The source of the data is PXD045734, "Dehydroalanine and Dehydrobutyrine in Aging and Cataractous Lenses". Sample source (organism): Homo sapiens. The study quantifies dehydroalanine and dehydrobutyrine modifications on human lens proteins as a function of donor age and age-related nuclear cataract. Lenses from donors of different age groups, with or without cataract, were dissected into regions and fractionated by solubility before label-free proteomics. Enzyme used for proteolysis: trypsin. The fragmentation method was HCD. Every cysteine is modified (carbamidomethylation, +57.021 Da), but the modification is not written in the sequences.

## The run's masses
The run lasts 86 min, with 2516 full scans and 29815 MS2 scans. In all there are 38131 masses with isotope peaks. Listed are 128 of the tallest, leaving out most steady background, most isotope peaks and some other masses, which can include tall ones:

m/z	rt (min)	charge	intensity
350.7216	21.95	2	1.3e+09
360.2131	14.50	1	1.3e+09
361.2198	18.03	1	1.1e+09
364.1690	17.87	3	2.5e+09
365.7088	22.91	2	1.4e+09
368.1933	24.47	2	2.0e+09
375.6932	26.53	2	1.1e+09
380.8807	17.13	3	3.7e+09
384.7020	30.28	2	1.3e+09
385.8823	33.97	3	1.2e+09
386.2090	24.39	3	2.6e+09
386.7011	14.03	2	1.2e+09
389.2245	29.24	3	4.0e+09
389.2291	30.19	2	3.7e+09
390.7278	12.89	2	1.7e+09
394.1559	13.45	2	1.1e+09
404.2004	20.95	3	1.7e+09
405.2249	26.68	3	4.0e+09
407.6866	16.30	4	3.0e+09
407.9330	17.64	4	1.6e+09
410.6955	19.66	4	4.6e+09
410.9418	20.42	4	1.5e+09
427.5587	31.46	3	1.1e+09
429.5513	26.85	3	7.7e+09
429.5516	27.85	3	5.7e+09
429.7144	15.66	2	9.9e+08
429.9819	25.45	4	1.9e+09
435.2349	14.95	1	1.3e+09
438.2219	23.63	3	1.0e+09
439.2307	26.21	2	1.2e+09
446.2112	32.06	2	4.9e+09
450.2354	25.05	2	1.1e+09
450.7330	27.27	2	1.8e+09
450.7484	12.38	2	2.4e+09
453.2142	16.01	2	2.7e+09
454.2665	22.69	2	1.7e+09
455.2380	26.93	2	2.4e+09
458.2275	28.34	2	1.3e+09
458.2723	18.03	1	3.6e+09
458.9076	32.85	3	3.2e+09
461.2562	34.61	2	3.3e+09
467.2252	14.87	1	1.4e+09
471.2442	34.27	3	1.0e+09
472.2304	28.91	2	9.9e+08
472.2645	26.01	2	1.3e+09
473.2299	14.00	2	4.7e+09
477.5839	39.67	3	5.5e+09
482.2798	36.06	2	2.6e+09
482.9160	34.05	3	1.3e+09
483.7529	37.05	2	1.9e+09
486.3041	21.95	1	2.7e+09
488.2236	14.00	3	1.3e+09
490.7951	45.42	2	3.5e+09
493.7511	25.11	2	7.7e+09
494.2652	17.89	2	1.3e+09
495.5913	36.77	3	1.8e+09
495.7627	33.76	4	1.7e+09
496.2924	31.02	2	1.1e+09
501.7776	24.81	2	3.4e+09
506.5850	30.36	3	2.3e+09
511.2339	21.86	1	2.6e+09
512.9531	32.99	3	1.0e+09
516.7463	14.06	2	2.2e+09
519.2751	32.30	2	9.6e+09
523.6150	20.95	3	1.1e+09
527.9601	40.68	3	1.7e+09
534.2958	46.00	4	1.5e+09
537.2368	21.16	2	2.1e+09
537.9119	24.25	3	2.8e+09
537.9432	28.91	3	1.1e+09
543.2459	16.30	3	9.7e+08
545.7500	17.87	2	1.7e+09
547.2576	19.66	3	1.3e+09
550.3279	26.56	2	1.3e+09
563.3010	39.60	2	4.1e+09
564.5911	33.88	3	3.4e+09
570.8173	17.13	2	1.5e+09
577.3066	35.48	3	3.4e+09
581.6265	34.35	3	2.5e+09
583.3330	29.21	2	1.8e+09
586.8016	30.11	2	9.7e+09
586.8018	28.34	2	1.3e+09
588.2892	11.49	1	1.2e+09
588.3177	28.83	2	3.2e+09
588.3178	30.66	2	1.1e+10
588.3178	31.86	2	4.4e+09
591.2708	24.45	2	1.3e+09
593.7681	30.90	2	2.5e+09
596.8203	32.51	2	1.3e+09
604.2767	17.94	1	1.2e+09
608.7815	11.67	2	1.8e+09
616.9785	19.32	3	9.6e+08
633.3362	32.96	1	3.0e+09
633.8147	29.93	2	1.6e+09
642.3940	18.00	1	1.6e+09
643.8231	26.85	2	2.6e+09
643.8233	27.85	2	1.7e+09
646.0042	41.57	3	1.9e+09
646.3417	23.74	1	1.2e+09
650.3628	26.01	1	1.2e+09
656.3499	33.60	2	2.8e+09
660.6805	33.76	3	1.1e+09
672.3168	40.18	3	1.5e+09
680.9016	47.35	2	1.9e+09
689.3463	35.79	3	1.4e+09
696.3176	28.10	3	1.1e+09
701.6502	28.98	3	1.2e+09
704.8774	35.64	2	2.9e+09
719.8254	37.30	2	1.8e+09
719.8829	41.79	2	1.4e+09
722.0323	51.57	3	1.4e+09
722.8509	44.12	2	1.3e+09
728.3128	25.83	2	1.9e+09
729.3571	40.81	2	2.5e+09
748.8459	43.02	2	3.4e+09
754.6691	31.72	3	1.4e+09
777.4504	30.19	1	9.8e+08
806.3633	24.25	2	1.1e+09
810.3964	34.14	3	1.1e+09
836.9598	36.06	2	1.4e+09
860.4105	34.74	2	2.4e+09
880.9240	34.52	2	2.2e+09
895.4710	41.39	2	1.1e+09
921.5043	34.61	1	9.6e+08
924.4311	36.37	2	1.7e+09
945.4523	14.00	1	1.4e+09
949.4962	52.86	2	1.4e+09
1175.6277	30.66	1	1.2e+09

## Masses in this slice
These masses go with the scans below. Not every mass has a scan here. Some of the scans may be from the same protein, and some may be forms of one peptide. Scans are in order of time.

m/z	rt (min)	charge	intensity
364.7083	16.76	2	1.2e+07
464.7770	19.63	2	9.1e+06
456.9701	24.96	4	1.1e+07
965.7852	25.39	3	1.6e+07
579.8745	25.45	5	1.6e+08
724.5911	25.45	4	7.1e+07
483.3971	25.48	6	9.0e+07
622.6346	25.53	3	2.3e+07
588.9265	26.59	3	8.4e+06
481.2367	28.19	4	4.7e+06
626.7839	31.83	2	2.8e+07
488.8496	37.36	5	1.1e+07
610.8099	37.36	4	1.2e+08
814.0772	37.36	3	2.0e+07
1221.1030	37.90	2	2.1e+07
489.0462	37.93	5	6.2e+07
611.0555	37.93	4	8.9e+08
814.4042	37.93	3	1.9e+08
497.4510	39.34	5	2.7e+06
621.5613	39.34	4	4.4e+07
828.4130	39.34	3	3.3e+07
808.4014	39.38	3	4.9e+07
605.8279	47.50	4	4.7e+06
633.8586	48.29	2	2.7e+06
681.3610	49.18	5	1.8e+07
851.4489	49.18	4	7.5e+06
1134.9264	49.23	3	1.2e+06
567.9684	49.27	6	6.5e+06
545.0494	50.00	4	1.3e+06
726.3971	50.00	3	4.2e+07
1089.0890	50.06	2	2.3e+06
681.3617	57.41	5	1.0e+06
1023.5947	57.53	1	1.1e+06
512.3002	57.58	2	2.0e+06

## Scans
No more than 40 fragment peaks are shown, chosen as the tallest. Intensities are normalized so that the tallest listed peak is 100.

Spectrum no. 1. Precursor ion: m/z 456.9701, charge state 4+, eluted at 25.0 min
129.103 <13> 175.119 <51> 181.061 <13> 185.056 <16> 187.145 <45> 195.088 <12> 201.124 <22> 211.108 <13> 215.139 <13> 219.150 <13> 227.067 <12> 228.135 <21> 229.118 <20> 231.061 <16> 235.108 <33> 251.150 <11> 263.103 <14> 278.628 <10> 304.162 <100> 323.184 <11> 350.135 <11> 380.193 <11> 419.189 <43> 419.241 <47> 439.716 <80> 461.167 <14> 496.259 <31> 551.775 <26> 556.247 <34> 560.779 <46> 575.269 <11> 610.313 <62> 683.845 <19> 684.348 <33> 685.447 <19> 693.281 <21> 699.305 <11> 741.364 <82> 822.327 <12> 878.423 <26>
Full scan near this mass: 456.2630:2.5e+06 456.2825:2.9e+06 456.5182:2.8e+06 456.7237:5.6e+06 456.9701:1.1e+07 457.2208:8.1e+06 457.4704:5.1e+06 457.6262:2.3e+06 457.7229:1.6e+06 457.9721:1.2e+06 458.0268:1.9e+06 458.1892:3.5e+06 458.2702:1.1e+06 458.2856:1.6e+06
Best hit: VQDDFVEIHGKHN[Deamidated]ER with an M+1 precursor, 65%; alternatively VQ[Deamidated]DDFVEIHGKHN[Deamidated]ER, 15%; alternatively something unlisted, 20%
Source protein: Alpha-crystallin A chain (CRYAA, P02489)
Fragment ions, taking the likeliest candidate:
175.119 → y1
304.162 → y2
419.189 → y3
556.247 → y4
278.628 → y4^2
684.348 → y5
741.364 → y6
878.423 → y7
439.716 → y7^2
496.259 → y8^2
560.779 → y9^2
610.313 → y10^2
683.845 → y11^2
228.135 → b2
551.775 → y9-18^2
211.108 → b2-17
195.088 → internal-HG
201.124 → internal-VE-28
229.118 → internal-VE
231.061 → internal-DD
235.108 → internal-DF-28
251.150 → internal-IH
263.103 → internal-DF
323.184 → internal-HGK
380.193 → internal-EIH

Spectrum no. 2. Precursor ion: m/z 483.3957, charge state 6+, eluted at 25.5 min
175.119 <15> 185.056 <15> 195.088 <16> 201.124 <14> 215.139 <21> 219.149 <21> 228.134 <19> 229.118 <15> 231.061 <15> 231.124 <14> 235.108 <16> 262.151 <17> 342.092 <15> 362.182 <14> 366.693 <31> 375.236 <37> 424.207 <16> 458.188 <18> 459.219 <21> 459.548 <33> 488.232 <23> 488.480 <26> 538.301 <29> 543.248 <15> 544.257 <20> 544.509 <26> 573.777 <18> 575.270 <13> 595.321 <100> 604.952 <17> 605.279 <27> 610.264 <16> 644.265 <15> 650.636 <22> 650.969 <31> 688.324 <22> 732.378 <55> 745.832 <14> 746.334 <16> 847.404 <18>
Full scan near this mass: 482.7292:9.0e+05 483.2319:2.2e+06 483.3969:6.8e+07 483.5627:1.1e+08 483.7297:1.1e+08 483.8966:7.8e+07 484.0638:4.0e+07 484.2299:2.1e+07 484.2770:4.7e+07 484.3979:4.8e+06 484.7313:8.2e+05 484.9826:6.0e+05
Best hit: VQDDFVEIHGKHN[Deamidated]ERQDDHGYISR, 85%; alternatively VQDDFVEIHGKHNERQ[Deamidated]DDHGYISR, 10%
Source protein: Alpha-crystallin A chain (CRYAA, P02489)
Fragment ions, taking the likeliest candidate:
175.119 → y1
262.151 → y2
375.236 → y3
538.301 → y4
595.321 → y5
732.378 → y6
366.693 → y6^2
847.404 → y7
424.207 → y7^2
688.324 → y11^2
459.219 → y11^3
745.832 → y12^2
543.248 → y13^3
604.952 → y15^3
650.636 → y16^3
228.134 → b2
458.188 → b4
195.088 → internal-HG
201.124 → internal-IS
229.118 → internal-VE
231.061 → internal-DD
650.969 → y16^3 isotope
746.334 → y12^2 isotope

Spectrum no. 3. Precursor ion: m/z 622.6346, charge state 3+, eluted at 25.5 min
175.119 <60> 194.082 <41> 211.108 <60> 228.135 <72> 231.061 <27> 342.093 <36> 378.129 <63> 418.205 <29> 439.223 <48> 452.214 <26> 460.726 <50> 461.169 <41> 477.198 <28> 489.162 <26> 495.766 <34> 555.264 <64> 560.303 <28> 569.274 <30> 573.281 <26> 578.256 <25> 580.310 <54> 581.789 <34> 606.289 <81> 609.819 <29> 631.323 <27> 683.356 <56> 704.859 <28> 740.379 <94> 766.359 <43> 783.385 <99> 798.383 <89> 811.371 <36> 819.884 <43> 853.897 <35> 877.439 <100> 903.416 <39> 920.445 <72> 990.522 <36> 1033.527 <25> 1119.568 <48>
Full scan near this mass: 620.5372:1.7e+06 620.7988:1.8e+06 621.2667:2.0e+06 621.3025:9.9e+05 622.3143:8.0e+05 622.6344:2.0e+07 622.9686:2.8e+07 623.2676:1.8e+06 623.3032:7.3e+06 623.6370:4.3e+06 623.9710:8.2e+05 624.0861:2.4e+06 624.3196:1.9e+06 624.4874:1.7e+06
Best hit: unknown

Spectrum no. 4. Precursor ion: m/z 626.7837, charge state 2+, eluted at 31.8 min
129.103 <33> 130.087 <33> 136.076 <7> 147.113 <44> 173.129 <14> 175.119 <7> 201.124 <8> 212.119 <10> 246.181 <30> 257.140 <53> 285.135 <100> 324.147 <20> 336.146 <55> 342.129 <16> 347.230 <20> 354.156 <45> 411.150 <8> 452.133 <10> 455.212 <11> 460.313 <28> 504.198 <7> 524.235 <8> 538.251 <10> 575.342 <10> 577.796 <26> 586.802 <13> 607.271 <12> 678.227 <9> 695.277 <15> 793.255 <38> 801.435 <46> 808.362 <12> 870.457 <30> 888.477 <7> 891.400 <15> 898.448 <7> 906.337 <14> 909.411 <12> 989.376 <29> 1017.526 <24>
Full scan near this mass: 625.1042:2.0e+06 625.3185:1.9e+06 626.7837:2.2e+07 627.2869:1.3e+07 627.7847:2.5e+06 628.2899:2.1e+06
Best hit: HFS[Phospho]PEDLTVK, 99%
Source protein: Alpha-crystallin A chain (CRYAA, P02489)
Fragment ions:
147.113 → y1
246.181 → y2
347.230 → y3
460.313 → y4
575.342 → y5
801.435 → y7
285.135 → b2
452.133 → b3
678.227 → b5
793.255 → b6
906.337 → b7
504.198 → b8^2
129.103 → y1-18
130.087 → y1-17
870.457 → y8-98
1017.526 → y9-98
354.156 → b3-98
695.277 → b6-98
808.362 → b7-98
909.411 → b8-98
989.376 → b8-18
455.212 → b8-98^2
257.140 → a2
577.796 → p-98^2
173.129 → internal-TV-28
201.124 → internal-TV
342.129 → internal-PED

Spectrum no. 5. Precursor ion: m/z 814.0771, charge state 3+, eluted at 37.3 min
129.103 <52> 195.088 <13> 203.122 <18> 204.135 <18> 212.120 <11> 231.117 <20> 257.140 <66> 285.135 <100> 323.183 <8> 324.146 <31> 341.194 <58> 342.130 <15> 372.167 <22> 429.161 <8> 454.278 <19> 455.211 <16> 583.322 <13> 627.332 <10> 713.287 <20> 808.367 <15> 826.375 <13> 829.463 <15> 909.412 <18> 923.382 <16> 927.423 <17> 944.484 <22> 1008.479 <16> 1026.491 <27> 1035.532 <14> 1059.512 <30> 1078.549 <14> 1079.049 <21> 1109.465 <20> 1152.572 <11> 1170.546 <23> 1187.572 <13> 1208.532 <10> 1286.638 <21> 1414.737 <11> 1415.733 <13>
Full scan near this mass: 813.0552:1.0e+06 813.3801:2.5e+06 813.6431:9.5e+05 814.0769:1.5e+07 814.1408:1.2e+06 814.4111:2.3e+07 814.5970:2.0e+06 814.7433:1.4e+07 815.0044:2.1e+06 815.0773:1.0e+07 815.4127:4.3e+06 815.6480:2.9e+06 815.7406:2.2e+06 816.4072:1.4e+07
Best hit: HFSPEDLTVKVQDDFVEIHGK, 99%
Source protein: Alpha-crystallin A chain (CRYAA, P02489)
Fragment ions:
204.135 → y2
341.194 → y3
454.278 → y4
583.322 → y5
829.463 → y7
944.484 → y8
1059.512 → y9
1187.572 → y10
1286.638 → y11
1414.737 → y12
1078.549 → y19^2
285.135 → b2
372.167 → b3
713.287 → b6
826.375 → b7
927.423 → b8
1026.491 → b9
627.332 → b11^2
129.103 → y1-18
323.183 → y3-18
1170.546 → y10-17
808.367 → b7-18
909.412 → b8-18
455.211 → b8-18^2
1008.479 → b9-18
257.140 → a2
195.088 → internal-HG
342.130 → internal-PED
429.161 → internal-SPED
1079.049 → y19^2 isotope
1415.733 → y12 isotope

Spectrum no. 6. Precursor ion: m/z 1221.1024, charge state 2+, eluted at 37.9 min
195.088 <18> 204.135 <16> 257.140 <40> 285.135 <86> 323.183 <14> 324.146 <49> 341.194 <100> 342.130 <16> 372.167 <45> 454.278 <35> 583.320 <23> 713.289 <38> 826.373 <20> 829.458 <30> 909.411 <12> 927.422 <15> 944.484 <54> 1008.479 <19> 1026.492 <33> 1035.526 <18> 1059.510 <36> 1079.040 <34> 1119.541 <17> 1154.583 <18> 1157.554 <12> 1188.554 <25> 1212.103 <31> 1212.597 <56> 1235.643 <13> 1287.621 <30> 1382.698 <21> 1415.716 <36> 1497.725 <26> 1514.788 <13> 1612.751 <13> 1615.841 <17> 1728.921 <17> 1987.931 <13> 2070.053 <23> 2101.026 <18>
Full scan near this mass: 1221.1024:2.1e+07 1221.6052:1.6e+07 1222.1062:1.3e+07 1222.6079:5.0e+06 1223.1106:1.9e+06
Against scan 5, this peptide measures about 0.98 Da heavier. Shared peaks include scan 5's b9, y2, y3, y4, y5, y7, y8 and y9. Moved by the same mass, divided by the ion's charge: scan 5's y10 to 1188.554, y11 to 1287.621, y12 to 1415.716, y19^2 to 1079.040.
Best hit: HFSPEDLTVKVQ[Deamidated]DDFVEIHGK, 99%
Source protein: Alpha-crystallin A chain (CRYAA, P02489)
Fragment ions:
204.135 → y2
341.194 → y3
454.278 → y4
583.320 → y5
829.458 → y7
944.484 → y8
1059.510 → y9
1188.554 → y10
1287.621 → y11
1415.716 → y12
1514.788 → y13
1615.841 → y14
1728.921 → y15
2070.053 → y18
1035.526 → y18^2
1079.040 → y19^2
285.135 → b2
372.167 → b3
713.289 → b6
826.373 → b7
927.422 → b8
1026.492 → b9
1154.583 → b10
1382.698 → b12
1497.725 → b13
1612.751 → b14
1987.931 → b17
2101.026 → b18
1119.541 → b19^2
323.183 → y3-18
909.411 → b8-18
1008.479 → b9-18
1235.643 → b11-18
257.140 → a2
1212.103 → p-18^2
1212.597 → p-17^2
195.088 → internal-HG
342.130 → internal-PED

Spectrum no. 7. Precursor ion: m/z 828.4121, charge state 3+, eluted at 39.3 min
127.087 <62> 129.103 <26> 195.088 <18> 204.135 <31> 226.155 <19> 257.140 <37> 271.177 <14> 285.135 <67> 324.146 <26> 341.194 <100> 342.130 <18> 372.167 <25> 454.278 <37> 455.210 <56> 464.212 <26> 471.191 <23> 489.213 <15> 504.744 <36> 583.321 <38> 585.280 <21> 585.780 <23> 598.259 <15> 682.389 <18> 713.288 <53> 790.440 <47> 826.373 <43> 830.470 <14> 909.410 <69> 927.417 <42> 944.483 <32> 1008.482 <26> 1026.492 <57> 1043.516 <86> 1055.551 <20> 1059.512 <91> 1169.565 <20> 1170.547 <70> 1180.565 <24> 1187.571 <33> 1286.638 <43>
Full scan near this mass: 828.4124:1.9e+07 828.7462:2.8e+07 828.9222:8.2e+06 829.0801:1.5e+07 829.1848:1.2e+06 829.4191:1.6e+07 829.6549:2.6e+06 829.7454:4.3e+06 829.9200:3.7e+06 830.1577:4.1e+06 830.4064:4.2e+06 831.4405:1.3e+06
Relative to scan 5, this peptide measures about 43.01 Da heavier. Recurring here: that scan's y2, y3, y4, y5, y8, y9, y10 and y11.
Best hit: HFSPEDLTVK[Carbamyl]VQDDFVEIHGK, 90%
Source protein: Alpha-crystallin A chain (CRYAA, P02489)
Fragment ions:
204.135 → y2
341.194 → y3
454.278 → y4
583.321 → y5
682.389 → y6
944.483 → y8
1059.512 → y9
1187.571 → y10
1286.638 → y11
285.135 → b2
372.167 → b3
598.259 → b5
713.288 → b6
826.373 → b7
927.417 → b8
464.212 → b8^2
1026.492 → b9
129.103 → y1-18
1169.565 → y10-18
1170.547 → y10-17
585.280 → y10-18^2
585.780 → y10-17^2
909.410 → b8-18
455.210 → b8-18^2
1008.482 → b9-18
504.744 → b9-18^2
1180.565 → b10-17
257.140 → a2
195.088 → internal-HG
271.177 → internal-VK[Carbamyl]
342.130 → internal-PED

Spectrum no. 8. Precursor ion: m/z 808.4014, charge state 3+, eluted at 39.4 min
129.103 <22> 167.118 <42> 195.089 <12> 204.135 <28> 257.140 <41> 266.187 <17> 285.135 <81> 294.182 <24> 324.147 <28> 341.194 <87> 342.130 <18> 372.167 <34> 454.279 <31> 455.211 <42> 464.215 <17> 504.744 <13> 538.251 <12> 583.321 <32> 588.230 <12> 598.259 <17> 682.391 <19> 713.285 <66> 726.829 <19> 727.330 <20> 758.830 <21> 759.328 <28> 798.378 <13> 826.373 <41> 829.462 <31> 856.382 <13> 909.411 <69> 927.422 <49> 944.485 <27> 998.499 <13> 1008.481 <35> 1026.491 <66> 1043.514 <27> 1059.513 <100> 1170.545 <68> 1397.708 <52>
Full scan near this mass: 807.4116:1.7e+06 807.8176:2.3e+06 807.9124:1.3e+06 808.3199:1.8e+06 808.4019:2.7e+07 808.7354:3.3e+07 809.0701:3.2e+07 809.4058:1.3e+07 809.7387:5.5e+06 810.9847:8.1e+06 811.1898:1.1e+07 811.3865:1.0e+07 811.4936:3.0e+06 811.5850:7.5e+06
Compared with scan 5, the neutral mass is about 17.03 Da lighter. Shared peaks include scan 5's b9, y2, y3, y4, y5, y7, y8 and y9. Shifted by that mass: scan 5's y10 to 1170.545, y12 to 1397.708.
Best hit: HFSPEDLTVKVQ[Ammonia-loss]DDFVEIHGK, 75%; alternatively something unlisted, 25%
Source protein: Alpha-crystallin A chain (CRYAA, P02489), if the peptide is right
Fragment ions:
204.135 → y2
341.194 → y3
454.279 → y4
583.321 → y5
682.391 → y6
829.462 → y7
944.485 → y8
1059.513 → y9
1170.545 → y10
1397.708 → y12
285.135 → b2
372.167 → b3
598.259 → b5
713.285 → b6
826.373 → b7
927.422 → b8
464.215 → b8^2
1026.491 → b9
129.103 → y1-18
909.411 → b8-18
455.211 → b8-18^2
1008.481 → b9-18
504.744 → b9-18^2
257.140 → a2
798.378 → a7
998.499 → a9
195.089 → internal-HG
342.130 → internal-PED

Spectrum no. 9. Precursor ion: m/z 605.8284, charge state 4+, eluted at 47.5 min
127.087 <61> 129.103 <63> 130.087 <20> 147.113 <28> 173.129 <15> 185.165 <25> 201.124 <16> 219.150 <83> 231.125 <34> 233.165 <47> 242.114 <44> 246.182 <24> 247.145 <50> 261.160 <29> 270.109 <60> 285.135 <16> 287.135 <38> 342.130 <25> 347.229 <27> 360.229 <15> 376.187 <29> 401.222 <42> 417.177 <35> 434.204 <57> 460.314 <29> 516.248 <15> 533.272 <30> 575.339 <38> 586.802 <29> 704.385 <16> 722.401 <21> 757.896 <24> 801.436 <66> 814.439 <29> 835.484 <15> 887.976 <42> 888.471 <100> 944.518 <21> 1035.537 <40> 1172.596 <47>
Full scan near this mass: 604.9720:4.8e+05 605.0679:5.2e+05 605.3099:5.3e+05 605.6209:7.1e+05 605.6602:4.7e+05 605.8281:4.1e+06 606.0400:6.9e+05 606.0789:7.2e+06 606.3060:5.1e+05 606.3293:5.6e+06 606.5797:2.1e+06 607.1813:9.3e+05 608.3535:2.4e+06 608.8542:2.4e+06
Compared with scan 4, the neutral mass is about 1167.73 Da heavier. Recurring here: that scan's y1, y2, y3, y4, y5 and y7.
Best hit: DK[Carbamyl]FVIFLDVKHFSPEDLTVK, 55%; alternatively [Carbamyl]-DKFVIFLDVKHFSPEDLTVK, 35%
Source protein: Alpha-crystallin A chain (CRYAA, P02489)
Fragment ions, taking the likeliest candidate:
147.113 → y1
246.182 → y2
347.229 → y3
460.314 → y4
575.339 → y5
704.385 → y6
801.436 → y7
401.222 → y7^2
888.471 → y8
1035.537 → y9
1172.596 → y10
586.802 → y10^2
757.896 → y13^2
814.439 → y14^2
887.976 → y15^2
944.518 → y16^2
287.135 → b2
434.204 → b3
533.272 → b4
129.103 → y1-18
130.087 → y1-17
270.109 → b2-17
417.177 → b3-17
516.248 → b4-17
173.129 → internal-TV-28
201.124 → internal-TV
219.150 → internal-FV-28
233.165 → internal-IF-28
247.145 → internal-FV
261.160 → internal-IF
285.135 → internal-HF
342.130 → internal-PED
360.229 → internal-FVI
376.187 → internal-FLD

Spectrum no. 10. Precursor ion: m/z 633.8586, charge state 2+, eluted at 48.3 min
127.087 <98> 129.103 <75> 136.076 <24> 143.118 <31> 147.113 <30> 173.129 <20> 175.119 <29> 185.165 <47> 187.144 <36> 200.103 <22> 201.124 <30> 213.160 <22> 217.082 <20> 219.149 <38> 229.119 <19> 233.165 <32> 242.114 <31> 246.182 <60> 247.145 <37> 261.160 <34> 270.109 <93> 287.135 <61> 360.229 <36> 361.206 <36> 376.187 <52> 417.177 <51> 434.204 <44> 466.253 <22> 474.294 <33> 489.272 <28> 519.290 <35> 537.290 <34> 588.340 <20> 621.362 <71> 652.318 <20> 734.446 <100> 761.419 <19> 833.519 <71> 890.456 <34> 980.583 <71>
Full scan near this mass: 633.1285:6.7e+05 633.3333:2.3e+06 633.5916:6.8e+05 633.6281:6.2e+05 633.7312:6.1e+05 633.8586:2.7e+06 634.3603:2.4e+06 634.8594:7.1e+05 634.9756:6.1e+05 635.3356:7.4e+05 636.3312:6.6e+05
Best hit: DK[Carbamyl]FVIFLDVK, 85%; alternatively something unlisted, 15%
Source protein: Alpha-crystallin A chain (CRYAA, P02489)
Fragment ions:
147.113 → y1
246.182 → y2
361.206 → y3
474.294 → y4
621.362 → y5
734.446 → y6
833.519 → y7
980.583 → y8
287.135 → b2
434.204 → b3
129.103 → y1-18
270.109 → b2-17
417.177 → b3-17
185.165 → internal-VI-28
201.124 → internal-LD-28
213.160 → internal-VI
219.149 → internal-FV-28
229.119 → internal-LD
233.165 → internal-IF-28
247.145 → internal-FV
261.160 → internal-IF
360.229 → internal-FVI
376.187 → internal-FLD
489.272 → internal-IFLD

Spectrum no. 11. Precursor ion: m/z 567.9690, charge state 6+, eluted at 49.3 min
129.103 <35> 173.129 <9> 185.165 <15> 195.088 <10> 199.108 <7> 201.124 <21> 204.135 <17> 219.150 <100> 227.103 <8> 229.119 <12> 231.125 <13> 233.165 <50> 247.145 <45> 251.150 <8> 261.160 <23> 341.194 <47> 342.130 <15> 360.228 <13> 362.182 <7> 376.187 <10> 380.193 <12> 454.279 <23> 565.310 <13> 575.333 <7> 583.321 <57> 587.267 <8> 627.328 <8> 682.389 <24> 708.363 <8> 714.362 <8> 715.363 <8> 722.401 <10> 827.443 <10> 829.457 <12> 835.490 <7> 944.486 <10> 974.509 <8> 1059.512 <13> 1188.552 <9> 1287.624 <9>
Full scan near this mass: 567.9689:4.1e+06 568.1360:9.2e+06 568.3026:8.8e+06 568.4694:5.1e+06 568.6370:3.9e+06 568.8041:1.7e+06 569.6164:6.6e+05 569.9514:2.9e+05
Relative to scan 6, this peptide measures about 961.58 Da heavier. The peaks in common include that scan's y3, y4, y5, y7, y8, y9, y10 and y11.
Best hit: FVIFLDVKHFSPEDLTVKVQ[Deamidated]DDFVEIHGK, 85%; alternatively something unlisted, 15%
Source protein: Alpha-crystallin A chain (CRYAA, P02489)
Fragment ions:
204.135 → y2
341.194 → y3
454.279 → y4
583.321 → y5
682.389 → y6
829.457 → y7
944.486 → y8
1059.512 → y9
1188.552 → y10
1287.624 → y11
708.363 → y12^2
247.145 → b2
360.228 → b3
129.103 → y1-18
565.310 → y5-18
219.150 → a2
173.129 → internal-TV-28
195.088 → internal-HG
199.108 → internal-PE-28
201.124 → internal-TV
227.103 → internal-PE
229.119 → internal-LD
233.165 → internal-IF-28
251.150 → internal-IH
261.160 → internal-IF
342.130 → internal-PED
362.182 → internal-EIH-18
376.187 → internal-FLD
380.193 → internal-EIH

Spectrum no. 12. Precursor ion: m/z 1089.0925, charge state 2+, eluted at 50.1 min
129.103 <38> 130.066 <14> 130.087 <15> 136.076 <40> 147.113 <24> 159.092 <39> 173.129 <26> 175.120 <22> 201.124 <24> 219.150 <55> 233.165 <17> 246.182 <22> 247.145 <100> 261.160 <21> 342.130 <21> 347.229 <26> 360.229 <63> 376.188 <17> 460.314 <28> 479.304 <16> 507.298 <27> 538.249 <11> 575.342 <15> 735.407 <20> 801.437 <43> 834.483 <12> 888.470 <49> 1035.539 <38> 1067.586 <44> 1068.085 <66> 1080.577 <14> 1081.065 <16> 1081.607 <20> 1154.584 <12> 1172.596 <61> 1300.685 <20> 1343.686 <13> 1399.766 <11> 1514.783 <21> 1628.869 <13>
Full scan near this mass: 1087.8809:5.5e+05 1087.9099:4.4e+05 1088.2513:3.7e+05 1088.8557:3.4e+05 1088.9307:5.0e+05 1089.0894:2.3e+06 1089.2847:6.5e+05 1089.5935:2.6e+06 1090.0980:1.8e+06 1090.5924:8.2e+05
Relative to scan 4, this peptide measures about 924.62 Da heavier. The peaks in common include scan 4's y1, y2, y3, y4, y5 and y7.
Best hit: FVIFLDVK[Carbamyl]HFSPEDLTVK, 90%
Source protein: Alpha-crystallin A chain (CRYAA, P02489)
Fragment ions:
147.113 → y1
246.182 → y2
347.229 → y3
460.314 → y4
575.342 → y5
801.437 → y7
888.470 → y8
1035.539 → y9
1172.596 → y10
247.145 → b2
360.229 → b3
507.298 → b4
735.407 → b6
834.483 → b7
129.103 → y1-18
130.087 → y1-17
1154.584 → y10-18
219.150 → a2
479.304 → a4
1080.577 → p-17^2
173.129 → internal-TV-28
201.124 → internal-TV
233.165 → internal-IF-28
261.160 → internal-IF
342.130 → internal-PED
376.188 → internal-FLD

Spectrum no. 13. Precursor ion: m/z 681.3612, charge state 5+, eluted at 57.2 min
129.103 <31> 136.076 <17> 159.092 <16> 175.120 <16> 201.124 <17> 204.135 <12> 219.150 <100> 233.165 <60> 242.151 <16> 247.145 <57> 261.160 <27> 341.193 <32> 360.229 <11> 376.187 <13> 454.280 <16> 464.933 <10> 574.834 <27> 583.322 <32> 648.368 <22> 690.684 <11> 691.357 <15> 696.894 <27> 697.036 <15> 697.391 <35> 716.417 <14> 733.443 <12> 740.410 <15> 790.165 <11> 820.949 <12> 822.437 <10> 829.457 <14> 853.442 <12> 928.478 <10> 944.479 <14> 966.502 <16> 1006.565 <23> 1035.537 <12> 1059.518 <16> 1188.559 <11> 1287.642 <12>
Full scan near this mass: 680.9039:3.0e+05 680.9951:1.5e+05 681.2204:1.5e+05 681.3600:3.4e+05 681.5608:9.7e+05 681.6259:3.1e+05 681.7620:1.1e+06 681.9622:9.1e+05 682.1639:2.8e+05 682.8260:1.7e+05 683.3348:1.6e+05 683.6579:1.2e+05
The same neutral mass as scan 11, in a different charge state, but 8 min later. Recurring here: that scan's y3, y4, y5, y7, y8, y9, y10 and y11.
Best hit: FVIFLDVKHFSPEDLTVKVQ[Deamidated]DDFVEIHGK, 90%
Source protein: Alpha-crystallin A chain (CRYAA, P02489)
Fragment ions:
204.135 → y2
341.193 → y3
454.280 → y4
583.322 → y5
829.457 → y7
944.479 → y8
1059.518 → y9
1188.559 → y10
1287.642 → y11
1035.537 → y18^2
690.684 → y18^3
928.478 → y24^3
247.145 → b2
360.229 → b3
129.103 → y1-18
219.150 → a2
201.124 → internal-TV
233.165 → internal-IF-28
261.160 → internal-IF
376.187 → internal-FLD

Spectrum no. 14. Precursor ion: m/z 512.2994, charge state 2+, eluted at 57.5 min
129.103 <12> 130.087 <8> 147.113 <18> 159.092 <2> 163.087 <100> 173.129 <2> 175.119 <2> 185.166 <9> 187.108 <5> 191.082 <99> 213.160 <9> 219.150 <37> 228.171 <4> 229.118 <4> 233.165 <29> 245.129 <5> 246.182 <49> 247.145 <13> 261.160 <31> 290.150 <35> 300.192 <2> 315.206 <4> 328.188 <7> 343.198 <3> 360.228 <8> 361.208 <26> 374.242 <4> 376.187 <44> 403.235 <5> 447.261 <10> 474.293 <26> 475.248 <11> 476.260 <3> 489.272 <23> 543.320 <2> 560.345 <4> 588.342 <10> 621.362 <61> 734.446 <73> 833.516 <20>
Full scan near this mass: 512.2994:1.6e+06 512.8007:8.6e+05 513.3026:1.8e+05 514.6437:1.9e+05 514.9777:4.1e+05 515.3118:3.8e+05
Compared with scan 10, this peptide measures about 243.12 Da lighter. Shared peaks include that scan's y1, y2, y3, y4, y5, y6 and y7. Shifted by that mass: that scan's b3 to 191.082 (b1 here).
Best hit: [Carbamyl]-FVIFLDVK, 90%
Source protein: Alpha-crystallin A chain (CRYAA, P02489)
Fragment ions:
147.113 → y1
246.182 → y2
361.208 → y3
474.293 → y4
621.362 → y5
734.446 → y6
833.516 → y7
191.082 → b1
290.150 → b2
403.235 → b3
129.103 → y1-18
130.087 → y1-17
228.171 → y2-18
343.198 → y3-18
163.087 → a1
185.166 → internal-VI-28
213.160 → internal-VI
229.118 → internal-LD
233.165 → internal-IF-28
261.160 → internal-IF
328.188 → internal-LDV
360.228 → internal-VIF
374.242 → internal-IFL
376.187 → internal-FLD
489.272 → internal-IFLD

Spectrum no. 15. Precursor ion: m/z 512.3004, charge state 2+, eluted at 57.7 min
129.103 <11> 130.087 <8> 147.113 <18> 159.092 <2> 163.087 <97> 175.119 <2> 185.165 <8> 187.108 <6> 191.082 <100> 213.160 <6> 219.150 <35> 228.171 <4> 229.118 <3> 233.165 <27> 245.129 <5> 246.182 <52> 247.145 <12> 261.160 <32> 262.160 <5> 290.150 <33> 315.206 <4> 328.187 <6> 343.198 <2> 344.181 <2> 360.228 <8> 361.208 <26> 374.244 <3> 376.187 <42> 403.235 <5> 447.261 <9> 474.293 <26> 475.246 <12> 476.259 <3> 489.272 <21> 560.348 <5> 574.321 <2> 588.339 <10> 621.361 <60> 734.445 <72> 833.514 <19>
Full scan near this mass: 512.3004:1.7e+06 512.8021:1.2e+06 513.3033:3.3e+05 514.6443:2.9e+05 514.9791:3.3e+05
The same precursor as scan 14 and at about the same time. Recurring here: scan 14's b3, y1, y2, y3, y4, y5, y6 and y7.
Best hit: [Carbamyl]-FVIFLDVK, 90%
Source protein: Alpha-crystallin A chain (CRYAA, P02489)
Fragment ions:
147.113 → y1
246.182 → y2
361.208 → y3
474.293 → y4
621.361 → y5
734.445 → y6
833.514 → y7
191.082 → b1
290.150 → b2
403.235 → b3
129.103 → y1-18
130.087 → y1-17
228.171 → y2-18
343.198 → y3-18
344.181 → y3-17
163.087 → a1
185.165 → internal-VI-28
213.160 → internal-VI
229.118 → internal-LD
233.165 → internal-IF-28
261.160 → internal-IF
328.187 → internal-LDV
360.228 → internal-VIF
374.244 → internal-IFL
376.187 → internal-FLD
489.272 → internal-IFLD

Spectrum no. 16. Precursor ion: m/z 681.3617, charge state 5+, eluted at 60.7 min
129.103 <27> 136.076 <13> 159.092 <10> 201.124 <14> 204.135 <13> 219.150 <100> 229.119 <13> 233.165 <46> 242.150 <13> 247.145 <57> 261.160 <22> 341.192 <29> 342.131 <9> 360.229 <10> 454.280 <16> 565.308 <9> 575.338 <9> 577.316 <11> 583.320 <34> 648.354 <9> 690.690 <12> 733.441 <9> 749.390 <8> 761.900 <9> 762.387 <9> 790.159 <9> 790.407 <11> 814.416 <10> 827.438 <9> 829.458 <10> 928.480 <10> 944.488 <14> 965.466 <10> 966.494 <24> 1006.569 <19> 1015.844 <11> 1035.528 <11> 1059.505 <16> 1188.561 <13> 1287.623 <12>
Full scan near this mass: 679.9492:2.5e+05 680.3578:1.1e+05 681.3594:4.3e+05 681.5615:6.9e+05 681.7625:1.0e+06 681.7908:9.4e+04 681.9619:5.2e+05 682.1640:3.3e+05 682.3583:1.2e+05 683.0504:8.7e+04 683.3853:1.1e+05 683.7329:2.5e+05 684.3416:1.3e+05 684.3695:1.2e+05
Same neutral mass as scan 11, in a different charge state, but 11 min later. Shared peaks include that scan's y3, y4, y5, y7, y8, y9, y10 and y11.
Best hit: FVIFLDVKHFSPEDLTVKVQ[Deamidated]DDFVEIHGK, 95%
Source protein: Alpha-crystallin A chain (CRYAA, P02489)
Fragment ions:
204.135 → y2
341.192 → y3
454.280 → y4
583.320 → y5
829.458 → y7
944.488 → y8
1059.505 → y9
1188.561 → y10
1287.623 → y11
1035.528 → y18^2
690.690 → y18^3
814.416 → y21^3
928.480 → y24^3
247.145 → b2
360.229 → b3
129.103 → y1-18
565.308 → y5-18
749.390 → y13-17^2
219.150 → a2
201.124 → internal-TV
229.119 → internal-LD
233.165 → internal-IF-28
261.160 → internal-IF
342.131 → internal-PED

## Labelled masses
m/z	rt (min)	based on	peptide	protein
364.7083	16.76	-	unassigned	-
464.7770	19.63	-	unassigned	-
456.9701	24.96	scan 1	VQDDFVEIHGKHN[Deamidated]ER with an M+1 precursor (uncertain)	CRYAA
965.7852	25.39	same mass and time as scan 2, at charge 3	VQDDFVEIHGKHN[Deamidated]ERQDDHGYISR (site uncertain)	CRYAA
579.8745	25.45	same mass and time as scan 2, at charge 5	VQDDFVEIHGKHN[Deamidated]ERQDDHGYISR (site uncertain)	CRYAA
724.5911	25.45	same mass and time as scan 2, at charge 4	VQDDFVEIHGKHN[Deamidated]ERQDDHGYISR (site uncertain)	CRYAA
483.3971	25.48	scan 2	VQDDFVEIHGKHN[Deamidated]ERQDDHGYISR (site uncertain)	CRYAA
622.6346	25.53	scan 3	unassigned	-
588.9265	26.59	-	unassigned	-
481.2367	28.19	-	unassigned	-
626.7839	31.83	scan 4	HFS[Phospho]PEDLTVK	CRYAA
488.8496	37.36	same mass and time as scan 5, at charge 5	HFSPEDLTVKVQDDFVEIHGK	CRYAA
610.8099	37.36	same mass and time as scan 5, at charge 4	HFSPEDLTVKVQDDFVEIHGK	CRYAA
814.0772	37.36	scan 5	HFSPEDLTVKVQDDFVEIHGK	CRYAA
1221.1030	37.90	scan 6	HFSPEDLTVKVQ[Deamidated]DDFVEIHGK	CRYAA
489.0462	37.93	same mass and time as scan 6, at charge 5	HFSPEDLTVKVQ[Deamidated]DDFVEIHGK	CRYAA
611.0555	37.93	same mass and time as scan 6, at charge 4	HFSPEDLTVKVQ[Deamidated]DDFVEIHGK	CRYAA
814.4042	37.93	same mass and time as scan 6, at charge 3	HFSPEDLTVKVQ[Deamidated]DDFVEIHGK	CRYAA
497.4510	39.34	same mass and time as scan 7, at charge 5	HFSPEDLTVK[Carbamyl]VQDDFVEIHGK	CRYAA
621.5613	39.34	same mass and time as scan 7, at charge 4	HFSPEDLTVK[Carbamyl]VQDDFVEIHGK	CRYAA
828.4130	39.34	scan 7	HFSPEDLTVK[Carbamyl]VQDDFVEIHGK	CRYAA
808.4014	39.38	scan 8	HFSPEDLTVKVQ[Ammonia-loss]DDFVEIHGK (uncertain)	CRYAA, if the peptide is right
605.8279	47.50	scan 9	DK[Carbamyl]FVIFLDVKHFSPEDLTVK (site uncertain)	CRYAA
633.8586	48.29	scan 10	DK[Carbamyl]FVIFLDVK	CRYAA
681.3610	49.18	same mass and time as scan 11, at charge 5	FVIFLDVKHFSPEDLTVKVQ[Deamidated]DDFVEIHGK	CRYAA
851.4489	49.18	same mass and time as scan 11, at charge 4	FVIFLDVKHFSPEDLTVKVQ[Deamidated]DDFVEIHGK	CRYAA
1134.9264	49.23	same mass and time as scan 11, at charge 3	FVIFLDVKHFSPEDLTVKVQ[Deamidated]DDFVEIHGK	CRYAA
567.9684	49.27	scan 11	FVIFLDVKHFSPEDLTVKVQ[Deamidated]DDFVEIHGK	CRYAA
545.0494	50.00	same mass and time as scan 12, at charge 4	FVIFLDVK[Carbamyl]HFSPEDLTVK	CRYAA
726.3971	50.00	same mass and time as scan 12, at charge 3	FVIFLDVK[Carbamyl]HFSPEDLTVK	CRYAA
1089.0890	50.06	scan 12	FVIFLDVK[Carbamyl]HFSPEDLTVK	CRYAA
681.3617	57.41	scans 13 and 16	FVIFLDVKHFSPEDLTVKVQ[Deamidated]DDFVEIHGK	CRYAA
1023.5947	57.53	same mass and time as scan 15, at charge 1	[Carbamyl]-FVIFLDVK	CRYAA
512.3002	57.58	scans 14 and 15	[Carbamyl]-FVIFLDVK	CRYAA

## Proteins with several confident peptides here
- Scans 1, 2, 4, 5, 6, 7, 9, 10, 11, 12, 13, 14, 15 and 16: 9 peptides of Alpha-crystallin A chain (CRYAA, P02489). These scans cover residues 69-112 of its 173 residues. Scan 8 may belong here too.